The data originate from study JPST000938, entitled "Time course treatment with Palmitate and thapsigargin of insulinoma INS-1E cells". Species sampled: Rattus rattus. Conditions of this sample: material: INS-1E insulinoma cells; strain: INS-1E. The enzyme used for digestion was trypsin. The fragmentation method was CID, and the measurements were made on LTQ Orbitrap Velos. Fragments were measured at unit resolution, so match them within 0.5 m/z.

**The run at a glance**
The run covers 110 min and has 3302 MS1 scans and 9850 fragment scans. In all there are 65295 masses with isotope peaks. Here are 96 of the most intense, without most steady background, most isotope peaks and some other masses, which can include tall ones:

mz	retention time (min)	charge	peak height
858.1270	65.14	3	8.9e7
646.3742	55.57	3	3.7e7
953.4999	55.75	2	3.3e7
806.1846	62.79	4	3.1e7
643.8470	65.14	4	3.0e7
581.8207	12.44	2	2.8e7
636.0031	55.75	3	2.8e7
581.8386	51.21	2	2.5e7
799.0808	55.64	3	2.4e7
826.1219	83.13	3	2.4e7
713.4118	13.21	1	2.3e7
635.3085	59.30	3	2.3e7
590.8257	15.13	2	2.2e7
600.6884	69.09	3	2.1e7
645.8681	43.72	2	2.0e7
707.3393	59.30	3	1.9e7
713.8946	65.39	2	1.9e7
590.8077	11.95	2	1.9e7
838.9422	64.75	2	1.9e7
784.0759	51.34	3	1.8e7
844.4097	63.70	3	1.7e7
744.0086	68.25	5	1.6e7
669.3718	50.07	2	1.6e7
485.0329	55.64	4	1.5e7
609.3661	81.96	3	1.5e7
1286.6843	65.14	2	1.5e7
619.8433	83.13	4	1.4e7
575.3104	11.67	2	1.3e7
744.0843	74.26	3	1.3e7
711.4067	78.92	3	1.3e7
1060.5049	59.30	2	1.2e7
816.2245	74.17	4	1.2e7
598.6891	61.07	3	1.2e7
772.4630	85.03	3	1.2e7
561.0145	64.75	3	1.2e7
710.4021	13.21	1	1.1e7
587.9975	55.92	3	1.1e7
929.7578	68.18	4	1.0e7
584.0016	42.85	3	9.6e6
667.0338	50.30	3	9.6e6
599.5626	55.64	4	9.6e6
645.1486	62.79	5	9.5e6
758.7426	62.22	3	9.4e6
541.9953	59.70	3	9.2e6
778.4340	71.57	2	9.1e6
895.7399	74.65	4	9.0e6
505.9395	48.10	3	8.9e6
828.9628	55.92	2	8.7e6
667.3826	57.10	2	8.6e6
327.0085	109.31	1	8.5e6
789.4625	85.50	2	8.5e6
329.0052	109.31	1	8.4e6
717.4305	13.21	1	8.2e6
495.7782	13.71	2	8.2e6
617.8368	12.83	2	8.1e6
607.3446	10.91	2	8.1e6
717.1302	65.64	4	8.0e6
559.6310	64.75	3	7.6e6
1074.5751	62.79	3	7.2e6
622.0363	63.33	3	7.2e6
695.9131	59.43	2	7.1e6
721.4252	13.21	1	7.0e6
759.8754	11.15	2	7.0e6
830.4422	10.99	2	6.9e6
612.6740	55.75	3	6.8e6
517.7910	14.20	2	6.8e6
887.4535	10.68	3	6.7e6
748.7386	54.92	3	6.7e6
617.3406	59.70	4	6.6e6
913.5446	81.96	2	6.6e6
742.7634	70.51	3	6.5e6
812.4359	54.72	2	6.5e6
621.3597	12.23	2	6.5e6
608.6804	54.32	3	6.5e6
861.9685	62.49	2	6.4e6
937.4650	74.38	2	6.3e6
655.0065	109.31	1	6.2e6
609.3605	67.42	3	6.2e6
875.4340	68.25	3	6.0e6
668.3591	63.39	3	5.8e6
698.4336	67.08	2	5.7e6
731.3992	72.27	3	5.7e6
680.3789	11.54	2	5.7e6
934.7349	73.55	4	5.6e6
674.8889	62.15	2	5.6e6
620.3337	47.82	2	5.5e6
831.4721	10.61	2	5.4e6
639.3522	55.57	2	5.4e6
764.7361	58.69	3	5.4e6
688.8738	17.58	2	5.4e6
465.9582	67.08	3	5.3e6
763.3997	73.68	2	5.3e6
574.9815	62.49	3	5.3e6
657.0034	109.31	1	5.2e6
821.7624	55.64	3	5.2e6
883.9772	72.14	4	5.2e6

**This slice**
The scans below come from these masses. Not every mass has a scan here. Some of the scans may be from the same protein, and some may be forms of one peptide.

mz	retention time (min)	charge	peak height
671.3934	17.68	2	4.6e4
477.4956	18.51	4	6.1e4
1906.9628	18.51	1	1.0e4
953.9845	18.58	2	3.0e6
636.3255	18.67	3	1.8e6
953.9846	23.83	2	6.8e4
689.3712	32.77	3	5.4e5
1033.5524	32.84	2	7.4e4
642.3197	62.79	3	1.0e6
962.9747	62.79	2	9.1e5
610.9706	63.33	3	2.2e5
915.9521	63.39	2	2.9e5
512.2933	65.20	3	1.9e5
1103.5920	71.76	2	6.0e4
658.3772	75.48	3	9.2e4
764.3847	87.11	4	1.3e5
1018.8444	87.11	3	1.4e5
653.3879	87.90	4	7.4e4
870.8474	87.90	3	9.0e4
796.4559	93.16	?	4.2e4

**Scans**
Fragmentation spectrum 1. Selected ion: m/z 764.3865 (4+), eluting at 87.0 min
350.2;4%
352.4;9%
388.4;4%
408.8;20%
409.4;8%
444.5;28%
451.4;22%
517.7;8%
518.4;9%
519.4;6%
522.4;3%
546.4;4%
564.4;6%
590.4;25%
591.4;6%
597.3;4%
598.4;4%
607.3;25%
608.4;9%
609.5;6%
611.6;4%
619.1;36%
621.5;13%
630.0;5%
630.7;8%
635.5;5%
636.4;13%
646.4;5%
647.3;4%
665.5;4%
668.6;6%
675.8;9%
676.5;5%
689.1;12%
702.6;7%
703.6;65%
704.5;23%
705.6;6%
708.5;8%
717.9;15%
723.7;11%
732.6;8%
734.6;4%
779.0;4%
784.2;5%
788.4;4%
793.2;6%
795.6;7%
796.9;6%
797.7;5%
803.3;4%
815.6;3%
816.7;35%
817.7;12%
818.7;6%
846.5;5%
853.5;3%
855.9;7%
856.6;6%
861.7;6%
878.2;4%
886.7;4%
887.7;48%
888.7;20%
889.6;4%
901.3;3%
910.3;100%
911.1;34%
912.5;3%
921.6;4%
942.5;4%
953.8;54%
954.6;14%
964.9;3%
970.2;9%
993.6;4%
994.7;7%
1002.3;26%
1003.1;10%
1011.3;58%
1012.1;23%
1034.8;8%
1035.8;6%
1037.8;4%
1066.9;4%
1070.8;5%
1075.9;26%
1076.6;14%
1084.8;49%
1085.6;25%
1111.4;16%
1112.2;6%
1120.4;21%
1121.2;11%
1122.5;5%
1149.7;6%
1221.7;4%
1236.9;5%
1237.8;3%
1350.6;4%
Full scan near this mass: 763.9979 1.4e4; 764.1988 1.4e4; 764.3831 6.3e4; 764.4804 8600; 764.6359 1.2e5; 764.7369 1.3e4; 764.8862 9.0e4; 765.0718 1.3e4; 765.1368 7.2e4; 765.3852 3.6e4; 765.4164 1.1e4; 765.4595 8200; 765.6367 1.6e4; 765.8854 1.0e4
Hits:
1. [iTRAQ8plex]-TLALLAFDSPEESPFGDLLHM[Oxidation]M[Oxidation]QR, probability 0.99
Source protein: BWK-1 (Gid8, A0A8I6AEK9, Rattus norvegicus)
Ions assigned: 352.4 b4++ | 444.5 b6++ | 590.4 b3+ | 591.4 b3+ iso1 | 597.3 y4+ | 607.3 y15+++ | 619.1 b9++ | 636.4 y16+++ | 689.1 y11++ | 703.6 b4+ | 704.5 b4+ iso1 | 723.7 y18+++ or y12-H2O++ | 732.6 y12++ | 816.7 b5+ | 817.7 b5+ iso1 | 887.7 b6+ | 910.3 y15++ | 953.8 y16++ | 1002.3 y17-H2O++ | 1011.3 y17++ | 1034.8 b7+ | 1035.8 b7+ iso1 | 1084.8 y18++ | 1120.4 y19++ | 1149.7 b8+ | 1236.9 b9+ | 1237.8 b9+ iso1

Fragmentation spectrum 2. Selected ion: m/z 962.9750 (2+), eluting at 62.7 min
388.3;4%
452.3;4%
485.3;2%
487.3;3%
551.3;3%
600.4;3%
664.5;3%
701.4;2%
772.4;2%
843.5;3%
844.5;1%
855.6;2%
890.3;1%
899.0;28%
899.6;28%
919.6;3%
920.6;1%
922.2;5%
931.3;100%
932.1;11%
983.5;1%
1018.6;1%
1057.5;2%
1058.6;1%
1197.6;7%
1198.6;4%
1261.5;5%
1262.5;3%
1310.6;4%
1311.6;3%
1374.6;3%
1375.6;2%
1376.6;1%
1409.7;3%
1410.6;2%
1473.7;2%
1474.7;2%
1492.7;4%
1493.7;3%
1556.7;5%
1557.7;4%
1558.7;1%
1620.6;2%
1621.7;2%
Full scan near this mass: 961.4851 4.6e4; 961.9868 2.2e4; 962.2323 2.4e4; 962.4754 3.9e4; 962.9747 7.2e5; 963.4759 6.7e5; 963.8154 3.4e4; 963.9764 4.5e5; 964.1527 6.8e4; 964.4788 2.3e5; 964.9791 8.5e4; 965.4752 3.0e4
Hits:
1. [iTRAQ8plex]-M[Oxidation]VIGM[Oxidation]DVAASEFYR, probability 0.90
Source protein: Gamma-enolase (Eno2, P07323, Rattus norvegicus)
Ions assigned: 452.3 b1+ | 485.3 y3+ | 551.3 b2+ | 664.5 b3+ | 772.4 y6+ | 843.5 y7+ | 844.5 y7+ iso1 | 1261.5 y11+ | 1262.5 y11+ iso1 | 1311.6 b10+ | 1374.6 y12+ | 1375.6 y12+ iso1 | 1473.7 y13+ | 1474.7 y13+ iso1

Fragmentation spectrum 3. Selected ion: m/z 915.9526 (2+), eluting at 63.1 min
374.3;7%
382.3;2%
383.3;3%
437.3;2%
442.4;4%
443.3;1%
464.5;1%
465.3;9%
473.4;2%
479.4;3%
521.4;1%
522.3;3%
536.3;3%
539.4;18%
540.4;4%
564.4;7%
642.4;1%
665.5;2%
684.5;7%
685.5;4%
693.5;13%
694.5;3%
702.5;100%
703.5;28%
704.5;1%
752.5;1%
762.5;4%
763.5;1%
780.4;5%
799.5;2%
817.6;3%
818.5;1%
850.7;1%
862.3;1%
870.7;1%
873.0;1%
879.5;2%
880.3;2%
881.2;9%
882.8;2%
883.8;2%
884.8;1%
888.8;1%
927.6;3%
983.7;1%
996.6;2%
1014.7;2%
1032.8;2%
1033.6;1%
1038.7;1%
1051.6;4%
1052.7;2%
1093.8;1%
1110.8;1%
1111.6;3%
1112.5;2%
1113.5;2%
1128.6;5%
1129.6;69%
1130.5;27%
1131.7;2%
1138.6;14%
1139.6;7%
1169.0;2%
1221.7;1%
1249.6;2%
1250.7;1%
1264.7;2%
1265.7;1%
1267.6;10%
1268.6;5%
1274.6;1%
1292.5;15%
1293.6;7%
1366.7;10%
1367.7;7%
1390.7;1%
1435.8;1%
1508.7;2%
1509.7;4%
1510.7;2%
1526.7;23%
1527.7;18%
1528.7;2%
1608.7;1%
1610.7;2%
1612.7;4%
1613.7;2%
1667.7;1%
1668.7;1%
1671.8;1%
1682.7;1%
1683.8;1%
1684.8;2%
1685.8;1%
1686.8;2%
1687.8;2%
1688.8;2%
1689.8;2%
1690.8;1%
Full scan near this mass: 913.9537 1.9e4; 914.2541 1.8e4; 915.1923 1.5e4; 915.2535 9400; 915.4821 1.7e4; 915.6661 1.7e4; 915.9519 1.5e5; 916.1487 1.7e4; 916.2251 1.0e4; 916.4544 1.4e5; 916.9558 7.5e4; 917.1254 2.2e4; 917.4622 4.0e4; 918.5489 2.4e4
Hits:
1. [iTRAQ8plex]-C[Carbamidomethyl]VESFSDYPPLGR, probability 0.99
Source protein: Elongation factor 1-alpha 1 (Eef1a1, P62630, Rattus norvegicus)
Ions assigned: 442.4 y4+ | 443.3 y4+ iso1 | 465.3 b1+ | 522.3 y5-NH3+ | 536.3 a2+ | 539.4 y5+ | 540.4 y5+ iso1 | 564.4 b2+ | 693.5 b3+ | 694.5 b3+ iso1 | 702.5 y6+ | 703.5 y6+ iso1 | 762.5 b4-H2O+ | 763.5 b4-H2O+ iso1 | 780.4 b4+ | 817.6 y7+ | 818.5 y7+ iso1 | 927.6 b5+ | 996.6 b6-H2O+ | 1051.6 y9+ | 1052.7 y9+ iso1 | 1111.6 b7-H2O+ | 1112.5 b7-H2O+ iso1 | 1129.6 b7+ | 1130.5 b7+ iso1 | 1138.6 y10+ | 1139.6 y10+ iso1 | 1264.7 a8+ | 1267.6 y11+ | 1268.6 y11+ iso1 | 1292.5 b8+ | 1293.6 b8+ iso1 | 1366.7 y12+ | 1367.7 y12+ iso1

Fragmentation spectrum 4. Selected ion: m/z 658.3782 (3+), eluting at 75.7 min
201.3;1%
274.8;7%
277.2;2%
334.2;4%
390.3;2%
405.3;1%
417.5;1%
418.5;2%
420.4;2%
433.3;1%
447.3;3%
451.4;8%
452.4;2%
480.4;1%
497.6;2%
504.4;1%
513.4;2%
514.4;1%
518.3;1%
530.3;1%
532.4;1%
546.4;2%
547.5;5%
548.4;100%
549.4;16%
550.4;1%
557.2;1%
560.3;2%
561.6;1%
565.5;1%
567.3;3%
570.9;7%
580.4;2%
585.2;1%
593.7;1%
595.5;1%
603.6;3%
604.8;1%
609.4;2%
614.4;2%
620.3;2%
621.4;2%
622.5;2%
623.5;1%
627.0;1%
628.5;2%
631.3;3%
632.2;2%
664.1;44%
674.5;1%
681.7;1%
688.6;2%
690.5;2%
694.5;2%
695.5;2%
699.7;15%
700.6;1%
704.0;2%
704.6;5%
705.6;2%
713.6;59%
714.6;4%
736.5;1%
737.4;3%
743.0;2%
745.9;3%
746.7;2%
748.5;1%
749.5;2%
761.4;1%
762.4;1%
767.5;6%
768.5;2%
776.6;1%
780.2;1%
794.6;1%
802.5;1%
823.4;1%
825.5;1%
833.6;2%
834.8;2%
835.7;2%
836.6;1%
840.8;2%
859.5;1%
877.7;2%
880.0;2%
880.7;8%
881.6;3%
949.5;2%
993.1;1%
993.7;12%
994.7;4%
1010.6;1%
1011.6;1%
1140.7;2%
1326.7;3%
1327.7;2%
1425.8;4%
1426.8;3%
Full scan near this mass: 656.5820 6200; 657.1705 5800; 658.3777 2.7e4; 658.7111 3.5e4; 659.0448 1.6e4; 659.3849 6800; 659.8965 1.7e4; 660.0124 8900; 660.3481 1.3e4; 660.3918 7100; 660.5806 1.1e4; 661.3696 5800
Hits:
1. [iTRAQ8plex]-DFSILLM[Oxidation]EGVPK[iTRAQ8plex], probability 0.99
Source protein: Proton-coupled zinc antiporter SLC30A8 (Slc30a8, P0CE46, Rattus norvegicus)
Ions assigned: 274.8 y2++ | 451.4 y1+ | 452.4 y1+ iso1 | 497.6 b6++ | 547.5 y7++ | 548.4 y2+ | 567.3 b2+ | 570.9 b7++ | 664.1 b9++ | 704.0 y10++ | 713.6 b10++ | 767.5 b4+ | 768.5 b4+ iso1 | 880.7 b5+ | 881.6 b5+ iso1 | 993.7 b6+ | 994.7 b6+ iso1 | 1140.7 b7+ | 1326.7 b9+ | 1327.7 b9+ iso1 | 1425.8 b10+ | 1426.8 b10+ iso1

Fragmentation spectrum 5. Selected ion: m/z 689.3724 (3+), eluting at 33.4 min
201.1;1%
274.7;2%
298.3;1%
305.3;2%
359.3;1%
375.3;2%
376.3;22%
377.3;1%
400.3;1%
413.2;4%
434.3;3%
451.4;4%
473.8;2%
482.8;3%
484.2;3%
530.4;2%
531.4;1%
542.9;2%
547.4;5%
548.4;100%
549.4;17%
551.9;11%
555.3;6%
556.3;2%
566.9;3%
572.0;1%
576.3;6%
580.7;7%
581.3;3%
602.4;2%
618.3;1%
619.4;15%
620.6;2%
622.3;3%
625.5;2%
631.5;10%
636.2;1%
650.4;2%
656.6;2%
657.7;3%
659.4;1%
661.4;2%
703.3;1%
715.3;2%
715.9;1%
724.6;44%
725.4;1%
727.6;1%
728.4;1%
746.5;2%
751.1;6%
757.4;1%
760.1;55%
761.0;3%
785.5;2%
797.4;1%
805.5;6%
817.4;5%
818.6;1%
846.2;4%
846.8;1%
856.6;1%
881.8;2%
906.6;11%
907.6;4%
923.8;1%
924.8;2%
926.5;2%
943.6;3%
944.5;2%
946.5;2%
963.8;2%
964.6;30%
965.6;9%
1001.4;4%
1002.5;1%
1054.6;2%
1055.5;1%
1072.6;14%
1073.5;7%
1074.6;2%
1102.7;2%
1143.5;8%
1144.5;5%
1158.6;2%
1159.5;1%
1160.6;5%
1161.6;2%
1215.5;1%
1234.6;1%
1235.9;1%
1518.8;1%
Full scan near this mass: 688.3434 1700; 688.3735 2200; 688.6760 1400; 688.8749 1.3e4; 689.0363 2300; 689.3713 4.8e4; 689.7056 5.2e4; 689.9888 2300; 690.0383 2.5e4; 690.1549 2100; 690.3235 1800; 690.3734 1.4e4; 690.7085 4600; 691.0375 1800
Hits:
1. [iTRAQ8plex]-APEGSAM[Oxidation]PVTDAAPK[iTRAQ8plex], probability 0.99
Source protein: Septin-9 (Septin9, Q9QZR6, Rattus norvegicus)
Ions assigned: 376.3 b1+ | 377.3 b1+ iso1 | 434.3 y1-NH3+ | 451.4 y1+ | 482.8 b7++ | 542.9 y8-H2O++ | 548.4 y2+ | 549.4 y2+ iso1 | 551.9 y8++ | 619.4 y3+ | 620.6 y3+ iso1 | 622.3 b10-H2O++ | 625.5 y9++ | 631.5 b10++ | 724.6 b12++ | 751.1 b13-H2O++ | 760.1 b13++ | 805.5 y5+ | 817.4 b6+ | 818.6 b6+ iso1 | 846.2 y14++ | 906.6 y6+ | 907.6 y6+ iso1 | 946.5 b7-H2O+ | 964.6 b7+ | 965.6 b7+ iso1 | 1102.7 y8+ | 1160.6 b9+ | 1161.6 b9+ iso1 | 1518.8 b13+

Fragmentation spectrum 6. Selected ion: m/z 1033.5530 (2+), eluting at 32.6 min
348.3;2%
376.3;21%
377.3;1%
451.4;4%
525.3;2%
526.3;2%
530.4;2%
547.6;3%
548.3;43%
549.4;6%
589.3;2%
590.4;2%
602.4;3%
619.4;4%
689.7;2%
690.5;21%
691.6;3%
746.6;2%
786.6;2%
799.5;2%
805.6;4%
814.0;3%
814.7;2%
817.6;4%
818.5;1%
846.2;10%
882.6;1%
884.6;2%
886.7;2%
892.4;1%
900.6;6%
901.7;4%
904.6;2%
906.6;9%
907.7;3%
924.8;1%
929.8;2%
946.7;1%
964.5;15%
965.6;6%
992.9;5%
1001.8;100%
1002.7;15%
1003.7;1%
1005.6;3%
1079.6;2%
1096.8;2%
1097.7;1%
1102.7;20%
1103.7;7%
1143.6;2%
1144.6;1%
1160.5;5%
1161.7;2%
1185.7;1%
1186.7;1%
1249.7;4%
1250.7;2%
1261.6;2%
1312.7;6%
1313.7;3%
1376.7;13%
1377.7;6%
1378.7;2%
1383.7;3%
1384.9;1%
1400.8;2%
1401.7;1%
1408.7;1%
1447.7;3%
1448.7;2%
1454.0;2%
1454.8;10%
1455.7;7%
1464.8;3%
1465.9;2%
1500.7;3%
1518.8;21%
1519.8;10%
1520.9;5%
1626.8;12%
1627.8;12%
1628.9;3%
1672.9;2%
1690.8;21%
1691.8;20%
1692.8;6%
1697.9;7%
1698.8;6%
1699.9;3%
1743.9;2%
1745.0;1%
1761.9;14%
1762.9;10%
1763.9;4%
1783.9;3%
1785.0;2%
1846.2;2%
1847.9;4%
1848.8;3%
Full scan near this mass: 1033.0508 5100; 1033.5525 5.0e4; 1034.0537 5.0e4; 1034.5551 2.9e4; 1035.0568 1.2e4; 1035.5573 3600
The same neutral mass as scan 5, in a different charge state. The peaks in common include scan 5's b13+, y1+, y2+, y3+, y5+, y6+, y8+ and y14++.
Hits:
1. [iTRAQ8plex]-APEGSAM[Oxidation]PVTDAAPK[iTRAQ8plex], probability 0.99
Source protein: Septin-9 (Septin9, Q9QZR6, Rattus norvegicus)
Ions assigned: 348.3 a1+ | 376.3 b1+ | 377.3 b1+ iso1 | 451.4 y1+ | 548.3 y2+ | 549.4 y2+ iso1 | 619.4 y3+ | 690.5 y4+ | 691.6 y4+ iso1 | 746.6 b5+ | 799.5 b6-H2O+ | 805.6 y5+ | 817.6 b6+ | 818.5 b6+ iso1 | 846.2 y14++ | 906.6 y6+ | 907.7 y6+ iso1 | 964.5 b7+ | 965.6 b7+ iso1 | 1005.6 y7+ | 1102.7 y8+ | 1103.7 y8+ iso1 | 1143.6 b9-NH3+ | 1144.6 b9-NH3+ iso1 | 1160.5 b9+ | 1161.7 b9+ iso1 | 1249.7 y9+ | 1250.7 y9+ iso1 | 1261.6 b10+ | 1376.7 b11+ | 1377.7 b11+ iso1 | 1447.7 b12+ | 1448.7 b12+ iso1 | 1464.8 y12+ | 1465.9 y12+ iso1 | 1500.7 b13-H2O+ | 1518.8 b13+ | 1519.8 b13+ iso1 | 1672.9 y14-H2O+ | 1690.8 y14+ | 1691.8 y14+ iso1

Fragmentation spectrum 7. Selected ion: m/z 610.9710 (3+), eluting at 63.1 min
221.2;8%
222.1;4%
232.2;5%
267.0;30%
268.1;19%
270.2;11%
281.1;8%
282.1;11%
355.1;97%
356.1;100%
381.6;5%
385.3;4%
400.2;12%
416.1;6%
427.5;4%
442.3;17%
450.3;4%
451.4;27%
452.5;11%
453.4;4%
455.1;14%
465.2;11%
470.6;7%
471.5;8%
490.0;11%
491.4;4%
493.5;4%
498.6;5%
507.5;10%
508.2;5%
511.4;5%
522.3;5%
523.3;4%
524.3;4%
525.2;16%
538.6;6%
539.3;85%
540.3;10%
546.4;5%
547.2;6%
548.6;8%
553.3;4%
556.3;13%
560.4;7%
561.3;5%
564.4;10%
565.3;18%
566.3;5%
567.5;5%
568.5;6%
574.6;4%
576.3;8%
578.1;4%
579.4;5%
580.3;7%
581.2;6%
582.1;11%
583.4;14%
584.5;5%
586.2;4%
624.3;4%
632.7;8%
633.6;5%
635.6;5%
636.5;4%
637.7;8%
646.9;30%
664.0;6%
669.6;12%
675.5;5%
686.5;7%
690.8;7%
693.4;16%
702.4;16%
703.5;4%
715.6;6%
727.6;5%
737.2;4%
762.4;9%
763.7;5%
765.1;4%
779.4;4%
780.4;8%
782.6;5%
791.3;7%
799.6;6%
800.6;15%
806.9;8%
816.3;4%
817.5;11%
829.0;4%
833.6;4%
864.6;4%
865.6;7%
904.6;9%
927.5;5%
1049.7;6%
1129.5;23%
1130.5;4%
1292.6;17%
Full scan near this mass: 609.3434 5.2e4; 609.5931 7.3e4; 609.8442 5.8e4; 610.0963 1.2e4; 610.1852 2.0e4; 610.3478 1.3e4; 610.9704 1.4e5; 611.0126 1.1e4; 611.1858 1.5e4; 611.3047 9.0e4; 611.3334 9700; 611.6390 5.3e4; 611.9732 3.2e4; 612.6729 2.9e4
Same neutral mass as scan 3, at another charge and at about the same time. Recurring here: scan 3's b4+, b5+, b7+, b8+, y4+, y5+, y6+ and y7+.
Hits:
1. [iTRAQ8plex]-C[Carbamidomethyl]VESFSDYPPLGR, probability 0.99
Source protein: Elongation factor 1-alpha 1 (Eef1a1, P62630, Rattus norvegicus)
Ions assigned: 232.2 y2+ | 270.2 y5++ | 400.2 y7-H2O++ | 442.3 y4+ | 465.2 b1+ | 522.3 y5-NH3+ | 539.3 y5+ | 540.3 y5+ iso1 | 556.3 b7-H2O++ | 564.4 b2+ | 565.3 b7++ | 646.9 b8++ | 693.4 b3+ | 702.4 y6+ | 703.5 y6+ iso1 | 762.4 b4-H2O+ | 780.4 b4+ | 800.6 b11++ | 817.5 y7+ | 904.6 y8+ | 927.5 b5+ | 1129.5 b7+ | 1130.5 b7+ iso1 | 1292.6 b8+

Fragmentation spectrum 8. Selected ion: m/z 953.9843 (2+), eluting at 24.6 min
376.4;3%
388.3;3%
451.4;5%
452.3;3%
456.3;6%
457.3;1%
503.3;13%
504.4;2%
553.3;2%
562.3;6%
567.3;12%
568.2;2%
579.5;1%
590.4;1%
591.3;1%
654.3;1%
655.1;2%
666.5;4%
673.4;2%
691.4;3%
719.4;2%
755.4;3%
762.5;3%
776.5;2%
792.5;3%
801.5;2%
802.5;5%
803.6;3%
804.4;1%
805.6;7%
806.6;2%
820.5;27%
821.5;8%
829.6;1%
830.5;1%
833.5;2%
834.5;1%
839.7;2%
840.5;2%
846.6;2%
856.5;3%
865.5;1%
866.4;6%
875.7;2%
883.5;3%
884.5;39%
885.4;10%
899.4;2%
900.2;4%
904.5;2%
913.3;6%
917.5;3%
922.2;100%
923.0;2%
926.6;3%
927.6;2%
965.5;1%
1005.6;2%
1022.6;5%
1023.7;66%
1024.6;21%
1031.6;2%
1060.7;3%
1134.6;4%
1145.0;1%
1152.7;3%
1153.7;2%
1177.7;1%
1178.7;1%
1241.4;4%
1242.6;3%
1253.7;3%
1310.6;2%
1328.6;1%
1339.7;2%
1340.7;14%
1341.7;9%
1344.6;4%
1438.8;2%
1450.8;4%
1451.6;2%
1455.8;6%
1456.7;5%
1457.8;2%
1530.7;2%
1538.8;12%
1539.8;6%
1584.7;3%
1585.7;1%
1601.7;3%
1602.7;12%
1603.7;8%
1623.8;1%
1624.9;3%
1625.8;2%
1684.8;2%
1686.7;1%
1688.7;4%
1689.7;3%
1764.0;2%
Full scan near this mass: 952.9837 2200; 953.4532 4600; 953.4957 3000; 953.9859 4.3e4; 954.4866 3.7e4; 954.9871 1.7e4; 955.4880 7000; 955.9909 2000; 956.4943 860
Hits:
1. [iTRAQ8plex]-M[Oxidation]DSTEPPYSQK[iTRAQ8plex], probability 0.99
Source protein: Elongation factor 1-alpha 1 (Eef1a1, P62630, Rattus norvegicus)
Ions assigned: 451.4 y1+ | 452.3 b1+ | 503.3 y6-H2O++ | 562.3 y2-NH3+ | 567.3 b2+ | 568.2 b2+ iso1 | 666.5 y3+ | 755.4 b4+ | 866.4 b5-H2O+ | 884.5 b5+ | 885.4 b5+ iso1 | 926.6 y5+ | 927.6 y5+ iso1 | 1023.7 y6+ | 1024.6 y6+ iso1 | 1134.6 y7-H2O+ | 1152.7 y7+ | 1153.7 y7+ iso1 | 1253.7 y8+ | 1340.7 y9+ | 1341.7 y9+ iso1 | 1455.8 y10+ | 1456.7 b10+ | 1457.8 b10+ iso1

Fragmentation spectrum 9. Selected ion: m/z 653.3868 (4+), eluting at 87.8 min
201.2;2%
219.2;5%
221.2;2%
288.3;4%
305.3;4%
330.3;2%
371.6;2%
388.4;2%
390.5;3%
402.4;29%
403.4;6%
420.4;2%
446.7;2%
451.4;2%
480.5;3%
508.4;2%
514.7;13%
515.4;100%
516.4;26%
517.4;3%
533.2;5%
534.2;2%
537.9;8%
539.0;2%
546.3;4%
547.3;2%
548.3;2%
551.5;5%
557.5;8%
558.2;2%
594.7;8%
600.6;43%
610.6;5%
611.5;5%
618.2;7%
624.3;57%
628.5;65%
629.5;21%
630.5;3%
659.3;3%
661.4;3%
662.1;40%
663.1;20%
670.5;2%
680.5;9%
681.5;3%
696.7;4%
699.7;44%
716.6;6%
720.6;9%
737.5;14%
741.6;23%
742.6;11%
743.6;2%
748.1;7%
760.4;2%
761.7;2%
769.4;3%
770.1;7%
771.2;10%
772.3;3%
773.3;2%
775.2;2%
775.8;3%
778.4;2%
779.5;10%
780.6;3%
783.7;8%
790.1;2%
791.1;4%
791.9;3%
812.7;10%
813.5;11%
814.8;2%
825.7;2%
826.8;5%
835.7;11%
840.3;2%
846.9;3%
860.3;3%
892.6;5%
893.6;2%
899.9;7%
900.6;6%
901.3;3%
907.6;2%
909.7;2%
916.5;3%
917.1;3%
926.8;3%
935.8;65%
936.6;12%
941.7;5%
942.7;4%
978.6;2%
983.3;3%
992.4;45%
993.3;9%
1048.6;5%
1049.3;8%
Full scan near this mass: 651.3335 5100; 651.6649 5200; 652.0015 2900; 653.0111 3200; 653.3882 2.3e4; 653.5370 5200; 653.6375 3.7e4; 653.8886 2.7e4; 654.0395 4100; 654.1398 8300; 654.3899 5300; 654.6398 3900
Hits:
1. [iTRAQ8plex]-DIFVLK[iTRAQ8plex]DTEEALLINLR, probability 0.99
Source protein: RPTOR independent companion of MTOR, complex 2 (Rictor, A0A8I5ZNG4, Rattus norvegicus)
Ions assigned: 288.3 y2+ | 402.4 y3+ | 403.4 y3+ iso1 | 515.4 y4+ | 516.4 y4+ iso1 | 628.5 y5+ | 629.5 y5+ iso1 | 680.5 b3+ | 681.5 b3+ iso1 | 720.6 b7++ | 741.6 y6+ | 742.6 y6+ iso1 | 771.2 b8++ | 779.5 b4+ | 780.6 b4+ iso1 | 812.7 y7+ | 835.7 b9++ | 892.6 b5+ | 893.6 b5+ iso1 | 935.8 b11++ | 941.7 y8+ | 942.7 y8+ iso1 | 992.4 b12++

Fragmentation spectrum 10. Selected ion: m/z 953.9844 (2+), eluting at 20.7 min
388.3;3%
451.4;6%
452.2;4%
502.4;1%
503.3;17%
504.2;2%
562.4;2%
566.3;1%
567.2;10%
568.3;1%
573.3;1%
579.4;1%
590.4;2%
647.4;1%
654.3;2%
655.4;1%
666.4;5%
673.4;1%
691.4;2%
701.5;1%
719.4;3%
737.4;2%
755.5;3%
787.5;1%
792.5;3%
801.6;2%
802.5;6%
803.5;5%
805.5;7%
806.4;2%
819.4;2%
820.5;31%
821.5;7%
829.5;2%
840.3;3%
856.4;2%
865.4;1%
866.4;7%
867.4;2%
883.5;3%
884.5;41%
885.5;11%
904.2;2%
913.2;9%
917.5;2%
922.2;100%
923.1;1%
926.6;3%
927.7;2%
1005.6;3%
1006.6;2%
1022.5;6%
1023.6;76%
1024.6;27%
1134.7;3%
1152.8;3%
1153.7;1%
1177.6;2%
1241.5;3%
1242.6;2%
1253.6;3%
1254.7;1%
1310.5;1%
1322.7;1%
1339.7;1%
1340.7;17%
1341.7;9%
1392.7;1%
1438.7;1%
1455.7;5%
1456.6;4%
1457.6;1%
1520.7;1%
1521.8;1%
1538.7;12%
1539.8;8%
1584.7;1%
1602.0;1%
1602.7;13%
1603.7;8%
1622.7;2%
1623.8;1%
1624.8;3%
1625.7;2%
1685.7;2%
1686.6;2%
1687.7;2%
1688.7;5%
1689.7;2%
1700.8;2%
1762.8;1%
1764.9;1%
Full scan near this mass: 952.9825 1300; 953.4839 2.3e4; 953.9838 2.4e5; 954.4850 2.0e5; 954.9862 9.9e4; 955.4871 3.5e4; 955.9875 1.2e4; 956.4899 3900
The same precursor as scan 8, but 4 min earlier. The peaks in common include scan 8's y1+, y3+, y5+, y6+, y7+, y8+, y9+ and y10+.
Hits:
1. [iTRAQ8plex]-M[Oxidation]DSTEPPYSQK[iTRAQ8plex], probability 0.99
Source protein: Elongation factor 1-alpha 1 (Eef1a1, P62630, Rattus norvegicus)
Ions assigned: 451.4 y1+ | 452.2 b1+ | 503.3 y6-H2O++ | 567.2 b2+ | 568.3 b2+ iso1 | 666.4 y3+ | 719.4 y10-H2O++ | 737.4 b4-H2O+ | 755.5 b4+ | 856.4 a5+ | 866.4 b5-H2O+ | 867.4 b5-H2O+ iso1 | 884.5 b5+ | 885.5 b5+ iso1 | 926.6 y5+ | 927.7 y5+ iso1 | 1005.6 y6-H2O+ | 1023.6 y6+ | 1024.6 y6+ iso1 | 1134.7 y7-H2O+ | 1152.8 y7+ | 1153.7 y7+ iso1 | 1241.5 b8+ | 1242.6 b8+ iso1 | 1253.6 y8+ | 1254.7 y8+ iso1 | 1340.7 y9+ | 1341.7 y9+ iso1 | 1455.7 y10+ | 1456.6 b10+ | 1457.6 b10+ iso1

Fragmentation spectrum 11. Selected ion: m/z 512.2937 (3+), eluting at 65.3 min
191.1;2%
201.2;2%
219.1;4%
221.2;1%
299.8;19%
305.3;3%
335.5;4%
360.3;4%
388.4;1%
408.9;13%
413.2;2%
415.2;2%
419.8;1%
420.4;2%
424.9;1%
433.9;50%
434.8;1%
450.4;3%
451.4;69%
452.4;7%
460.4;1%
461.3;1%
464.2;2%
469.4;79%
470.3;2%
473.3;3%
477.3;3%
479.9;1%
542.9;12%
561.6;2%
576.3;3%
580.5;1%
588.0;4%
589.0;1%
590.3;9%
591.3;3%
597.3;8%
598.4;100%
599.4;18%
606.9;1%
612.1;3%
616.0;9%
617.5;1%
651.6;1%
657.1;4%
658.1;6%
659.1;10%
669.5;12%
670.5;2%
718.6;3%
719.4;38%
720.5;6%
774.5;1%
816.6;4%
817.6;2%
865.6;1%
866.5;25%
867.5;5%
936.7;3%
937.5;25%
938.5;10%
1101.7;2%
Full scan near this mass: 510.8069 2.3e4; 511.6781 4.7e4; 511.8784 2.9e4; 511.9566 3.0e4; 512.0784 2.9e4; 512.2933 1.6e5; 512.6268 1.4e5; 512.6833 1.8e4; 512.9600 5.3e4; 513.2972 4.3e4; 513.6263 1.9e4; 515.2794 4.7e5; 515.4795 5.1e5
Hits:
1. [iTRAQ8plex]-DGIEFAFK[iTRAQ8plex], probability 0.99
Source protein: Cohesin subunit SA (Stag2, A0A0G2K4D9, Rattus norvegicus)
Ions assigned: 299.8 y2++ | 335.5 y3++ | 360.3 b4++ | 408.9 y4++ | 433.9 b5++ | 451.4 y1+ | 452.4 y1+ iso1 | 469.4 b6++ | 473.3 y5++ | 477.3 b2+ | 542.9 b7++ | 590.3 b3+ | 591.3 b3+ iso1 | 598.4 y2+ | 599.4 y2+ iso1 | 669.5 y3+ | 670.5 y3+ iso1 | 719.4 b4+ | 720.5 b4+ iso1 | 816.6 y4+ | 817.6 y4+ iso1 | 866.5 b5+ | 867.5 b5+ iso1 | 937.5 b6+ | 938.5 b6+ iso1

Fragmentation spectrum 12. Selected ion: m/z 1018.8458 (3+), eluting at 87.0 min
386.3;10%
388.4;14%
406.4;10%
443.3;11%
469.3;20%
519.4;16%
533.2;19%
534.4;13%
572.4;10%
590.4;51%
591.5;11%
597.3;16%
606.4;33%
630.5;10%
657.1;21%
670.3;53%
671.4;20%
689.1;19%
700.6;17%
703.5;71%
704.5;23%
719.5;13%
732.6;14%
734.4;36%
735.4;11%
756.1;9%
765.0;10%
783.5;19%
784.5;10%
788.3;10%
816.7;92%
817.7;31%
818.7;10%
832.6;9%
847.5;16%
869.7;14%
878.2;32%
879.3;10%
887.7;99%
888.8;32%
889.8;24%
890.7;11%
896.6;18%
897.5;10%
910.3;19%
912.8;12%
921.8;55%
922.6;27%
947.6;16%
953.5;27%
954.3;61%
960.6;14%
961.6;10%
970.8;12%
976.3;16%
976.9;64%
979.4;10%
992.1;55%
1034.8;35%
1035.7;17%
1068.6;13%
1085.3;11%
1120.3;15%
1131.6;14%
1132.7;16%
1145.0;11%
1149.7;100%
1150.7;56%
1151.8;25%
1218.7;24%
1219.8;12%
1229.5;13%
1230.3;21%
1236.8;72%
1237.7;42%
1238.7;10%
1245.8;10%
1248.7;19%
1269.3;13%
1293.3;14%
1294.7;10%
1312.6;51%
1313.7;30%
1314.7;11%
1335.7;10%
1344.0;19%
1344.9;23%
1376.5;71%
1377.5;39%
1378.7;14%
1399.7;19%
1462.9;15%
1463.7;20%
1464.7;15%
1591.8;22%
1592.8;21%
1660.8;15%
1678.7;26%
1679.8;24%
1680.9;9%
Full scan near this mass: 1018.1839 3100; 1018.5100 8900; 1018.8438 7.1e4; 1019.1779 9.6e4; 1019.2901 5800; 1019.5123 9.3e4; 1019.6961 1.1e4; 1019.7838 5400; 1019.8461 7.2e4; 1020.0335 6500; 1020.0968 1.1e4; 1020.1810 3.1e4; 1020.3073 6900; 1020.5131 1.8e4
The same neutral mass as scan 1, in a different charge state and at about the same time. Shared peaks include scan 1's b8+, b9+, y4+, y11++, y12++, y15++, y16++ and y19++.
Hits:
1. [iTRAQ8plex]-TLALLAFDSPEESPFGDLLHM[Oxidation]M[Oxidation]QR, probability 0.99
Source protein: BWK-1 (Gid8, A0A8I6AEK9, Rattus norvegicus)
Ions assigned: 406.4 b1+ | 519.4 b2+ | 590.4 b3+ | 591.5 b3+ iso1 | 597.3 y4+ | 689.1 y11++ | 703.5 b4+ | 704.5 b4+ iso1 | 732.6 y12++ | 734.4 y5+ | 735.4 y5+ iso1 | 816.7 b5+ | 817.7 b5+ iso1 | 847.5 y6+ | 887.7 b6+ | 910.3 y15++ | 953.5 y16++ | 960.6 y7+ | 961.6 y7+ iso1 | 1034.8 b7+ | 1035.7 b7+ iso1 | 1120.3 y19++ | 1132.7 y9+ | 1149.7 b8+ | 1150.7 b8+ iso1 | 1236.8 b9+ | 1237.7 b9+ iso1 | 1376.5 b22++ or y11+ | 1462.9 b11+ | 1463.7 y12+ | 1464.7 y12+ iso1

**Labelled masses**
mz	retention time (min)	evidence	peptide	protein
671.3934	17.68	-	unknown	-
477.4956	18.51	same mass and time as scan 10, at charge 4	[iTRAQ8plex]-M[Oxidation]DSTEPPYSQK[iTRAQ8plex]	Eef1a1
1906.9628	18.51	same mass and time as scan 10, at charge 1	[iTRAQ8plex]-M[Oxidation]DSTEPPYSQK[iTRAQ8plex]	Eef1a1
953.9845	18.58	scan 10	[iTRAQ8plex]-M[Oxidation]DSTEPPYSQK[iTRAQ8plex]	Eef1a1
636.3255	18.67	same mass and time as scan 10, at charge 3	[iTRAQ8plex]-M[Oxidation]DSTEPPYSQK[iTRAQ8plex]	Eef1a1
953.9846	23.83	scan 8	[iTRAQ8plex]-M[Oxidation]DSTEPPYSQK[iTRAQ8plex]	Eef1a1
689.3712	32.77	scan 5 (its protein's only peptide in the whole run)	[iTRAQ8plex]-APEGSAM[Oxidation]PVTDAAPK[iTRAQ8plex]	Septin9 (rests on one peptide)
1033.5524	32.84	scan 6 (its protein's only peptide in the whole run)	[iTRAQ8plex]-APEGSAM[Oxidation]PVTDAAPK[iTRAQ8plex]	Septin9 (rests on one peptide)
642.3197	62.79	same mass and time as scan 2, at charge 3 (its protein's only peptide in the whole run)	[iTRAQ8plex]-M[Oxidation]VIGM[Oxidation]DVAASEFYR	Eno2 (rests on one peptide)
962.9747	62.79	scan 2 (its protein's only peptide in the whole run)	[iTRAQ8plex]-M[Oxidation]VIGM[Oxidation]DVAASEFYR	Eno2 (rests on one peptide)
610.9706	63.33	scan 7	[iTRAQ8plex]-C[Carbamidomethyl]VESFSDYPPLGR	Eef1a1
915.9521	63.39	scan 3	[iTRAQ8plex]-C[Carbamidomethyl]VESFSDYPPLGR	Eef1a1
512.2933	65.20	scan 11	[iTRAQ8plex]-DGIEFAFK[iTRAQ8plex]	Stag2
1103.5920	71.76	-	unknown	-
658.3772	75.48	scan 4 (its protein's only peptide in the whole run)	[iTRAQ8plex]-DFSILLM[Oxidation]EGVPK[iTRAQ8plex]	Slc30a8 (rests on one peptide)
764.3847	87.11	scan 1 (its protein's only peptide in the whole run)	[iTRAQ8plex]-TLALLAFDSPEESPFGDLLHM[Oxidation]M[Oxidation]QR	Gid8 (rests on one peptide)
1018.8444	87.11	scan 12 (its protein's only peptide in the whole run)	[iTRAQ8plex]-TLALLAFDSPEESPFGDLLHM[Oxidation]M[Oxidation]QR	Gid8 (rests on one peptide)
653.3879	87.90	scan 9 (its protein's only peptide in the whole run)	[iTRAQ8plex]-DIFVLK[iTRAQ8plex]DTEEALLINLR	Rictor (rests on one peptide)
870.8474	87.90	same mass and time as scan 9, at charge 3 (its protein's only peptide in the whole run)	[iTRAQ8plex]-DIFVLK[iTRAQ8plex]DTEEALLINLR	Rictor (rests on one peptide)
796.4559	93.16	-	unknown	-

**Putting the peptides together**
- Scans 3, 7, 8 and 10: 2 peptides of Elongation factor 1-alpha 1 (Eef1a1, P62630, Rattus norvegicus). These scans cover residues 155-165 and 411-423 of its 462 residues.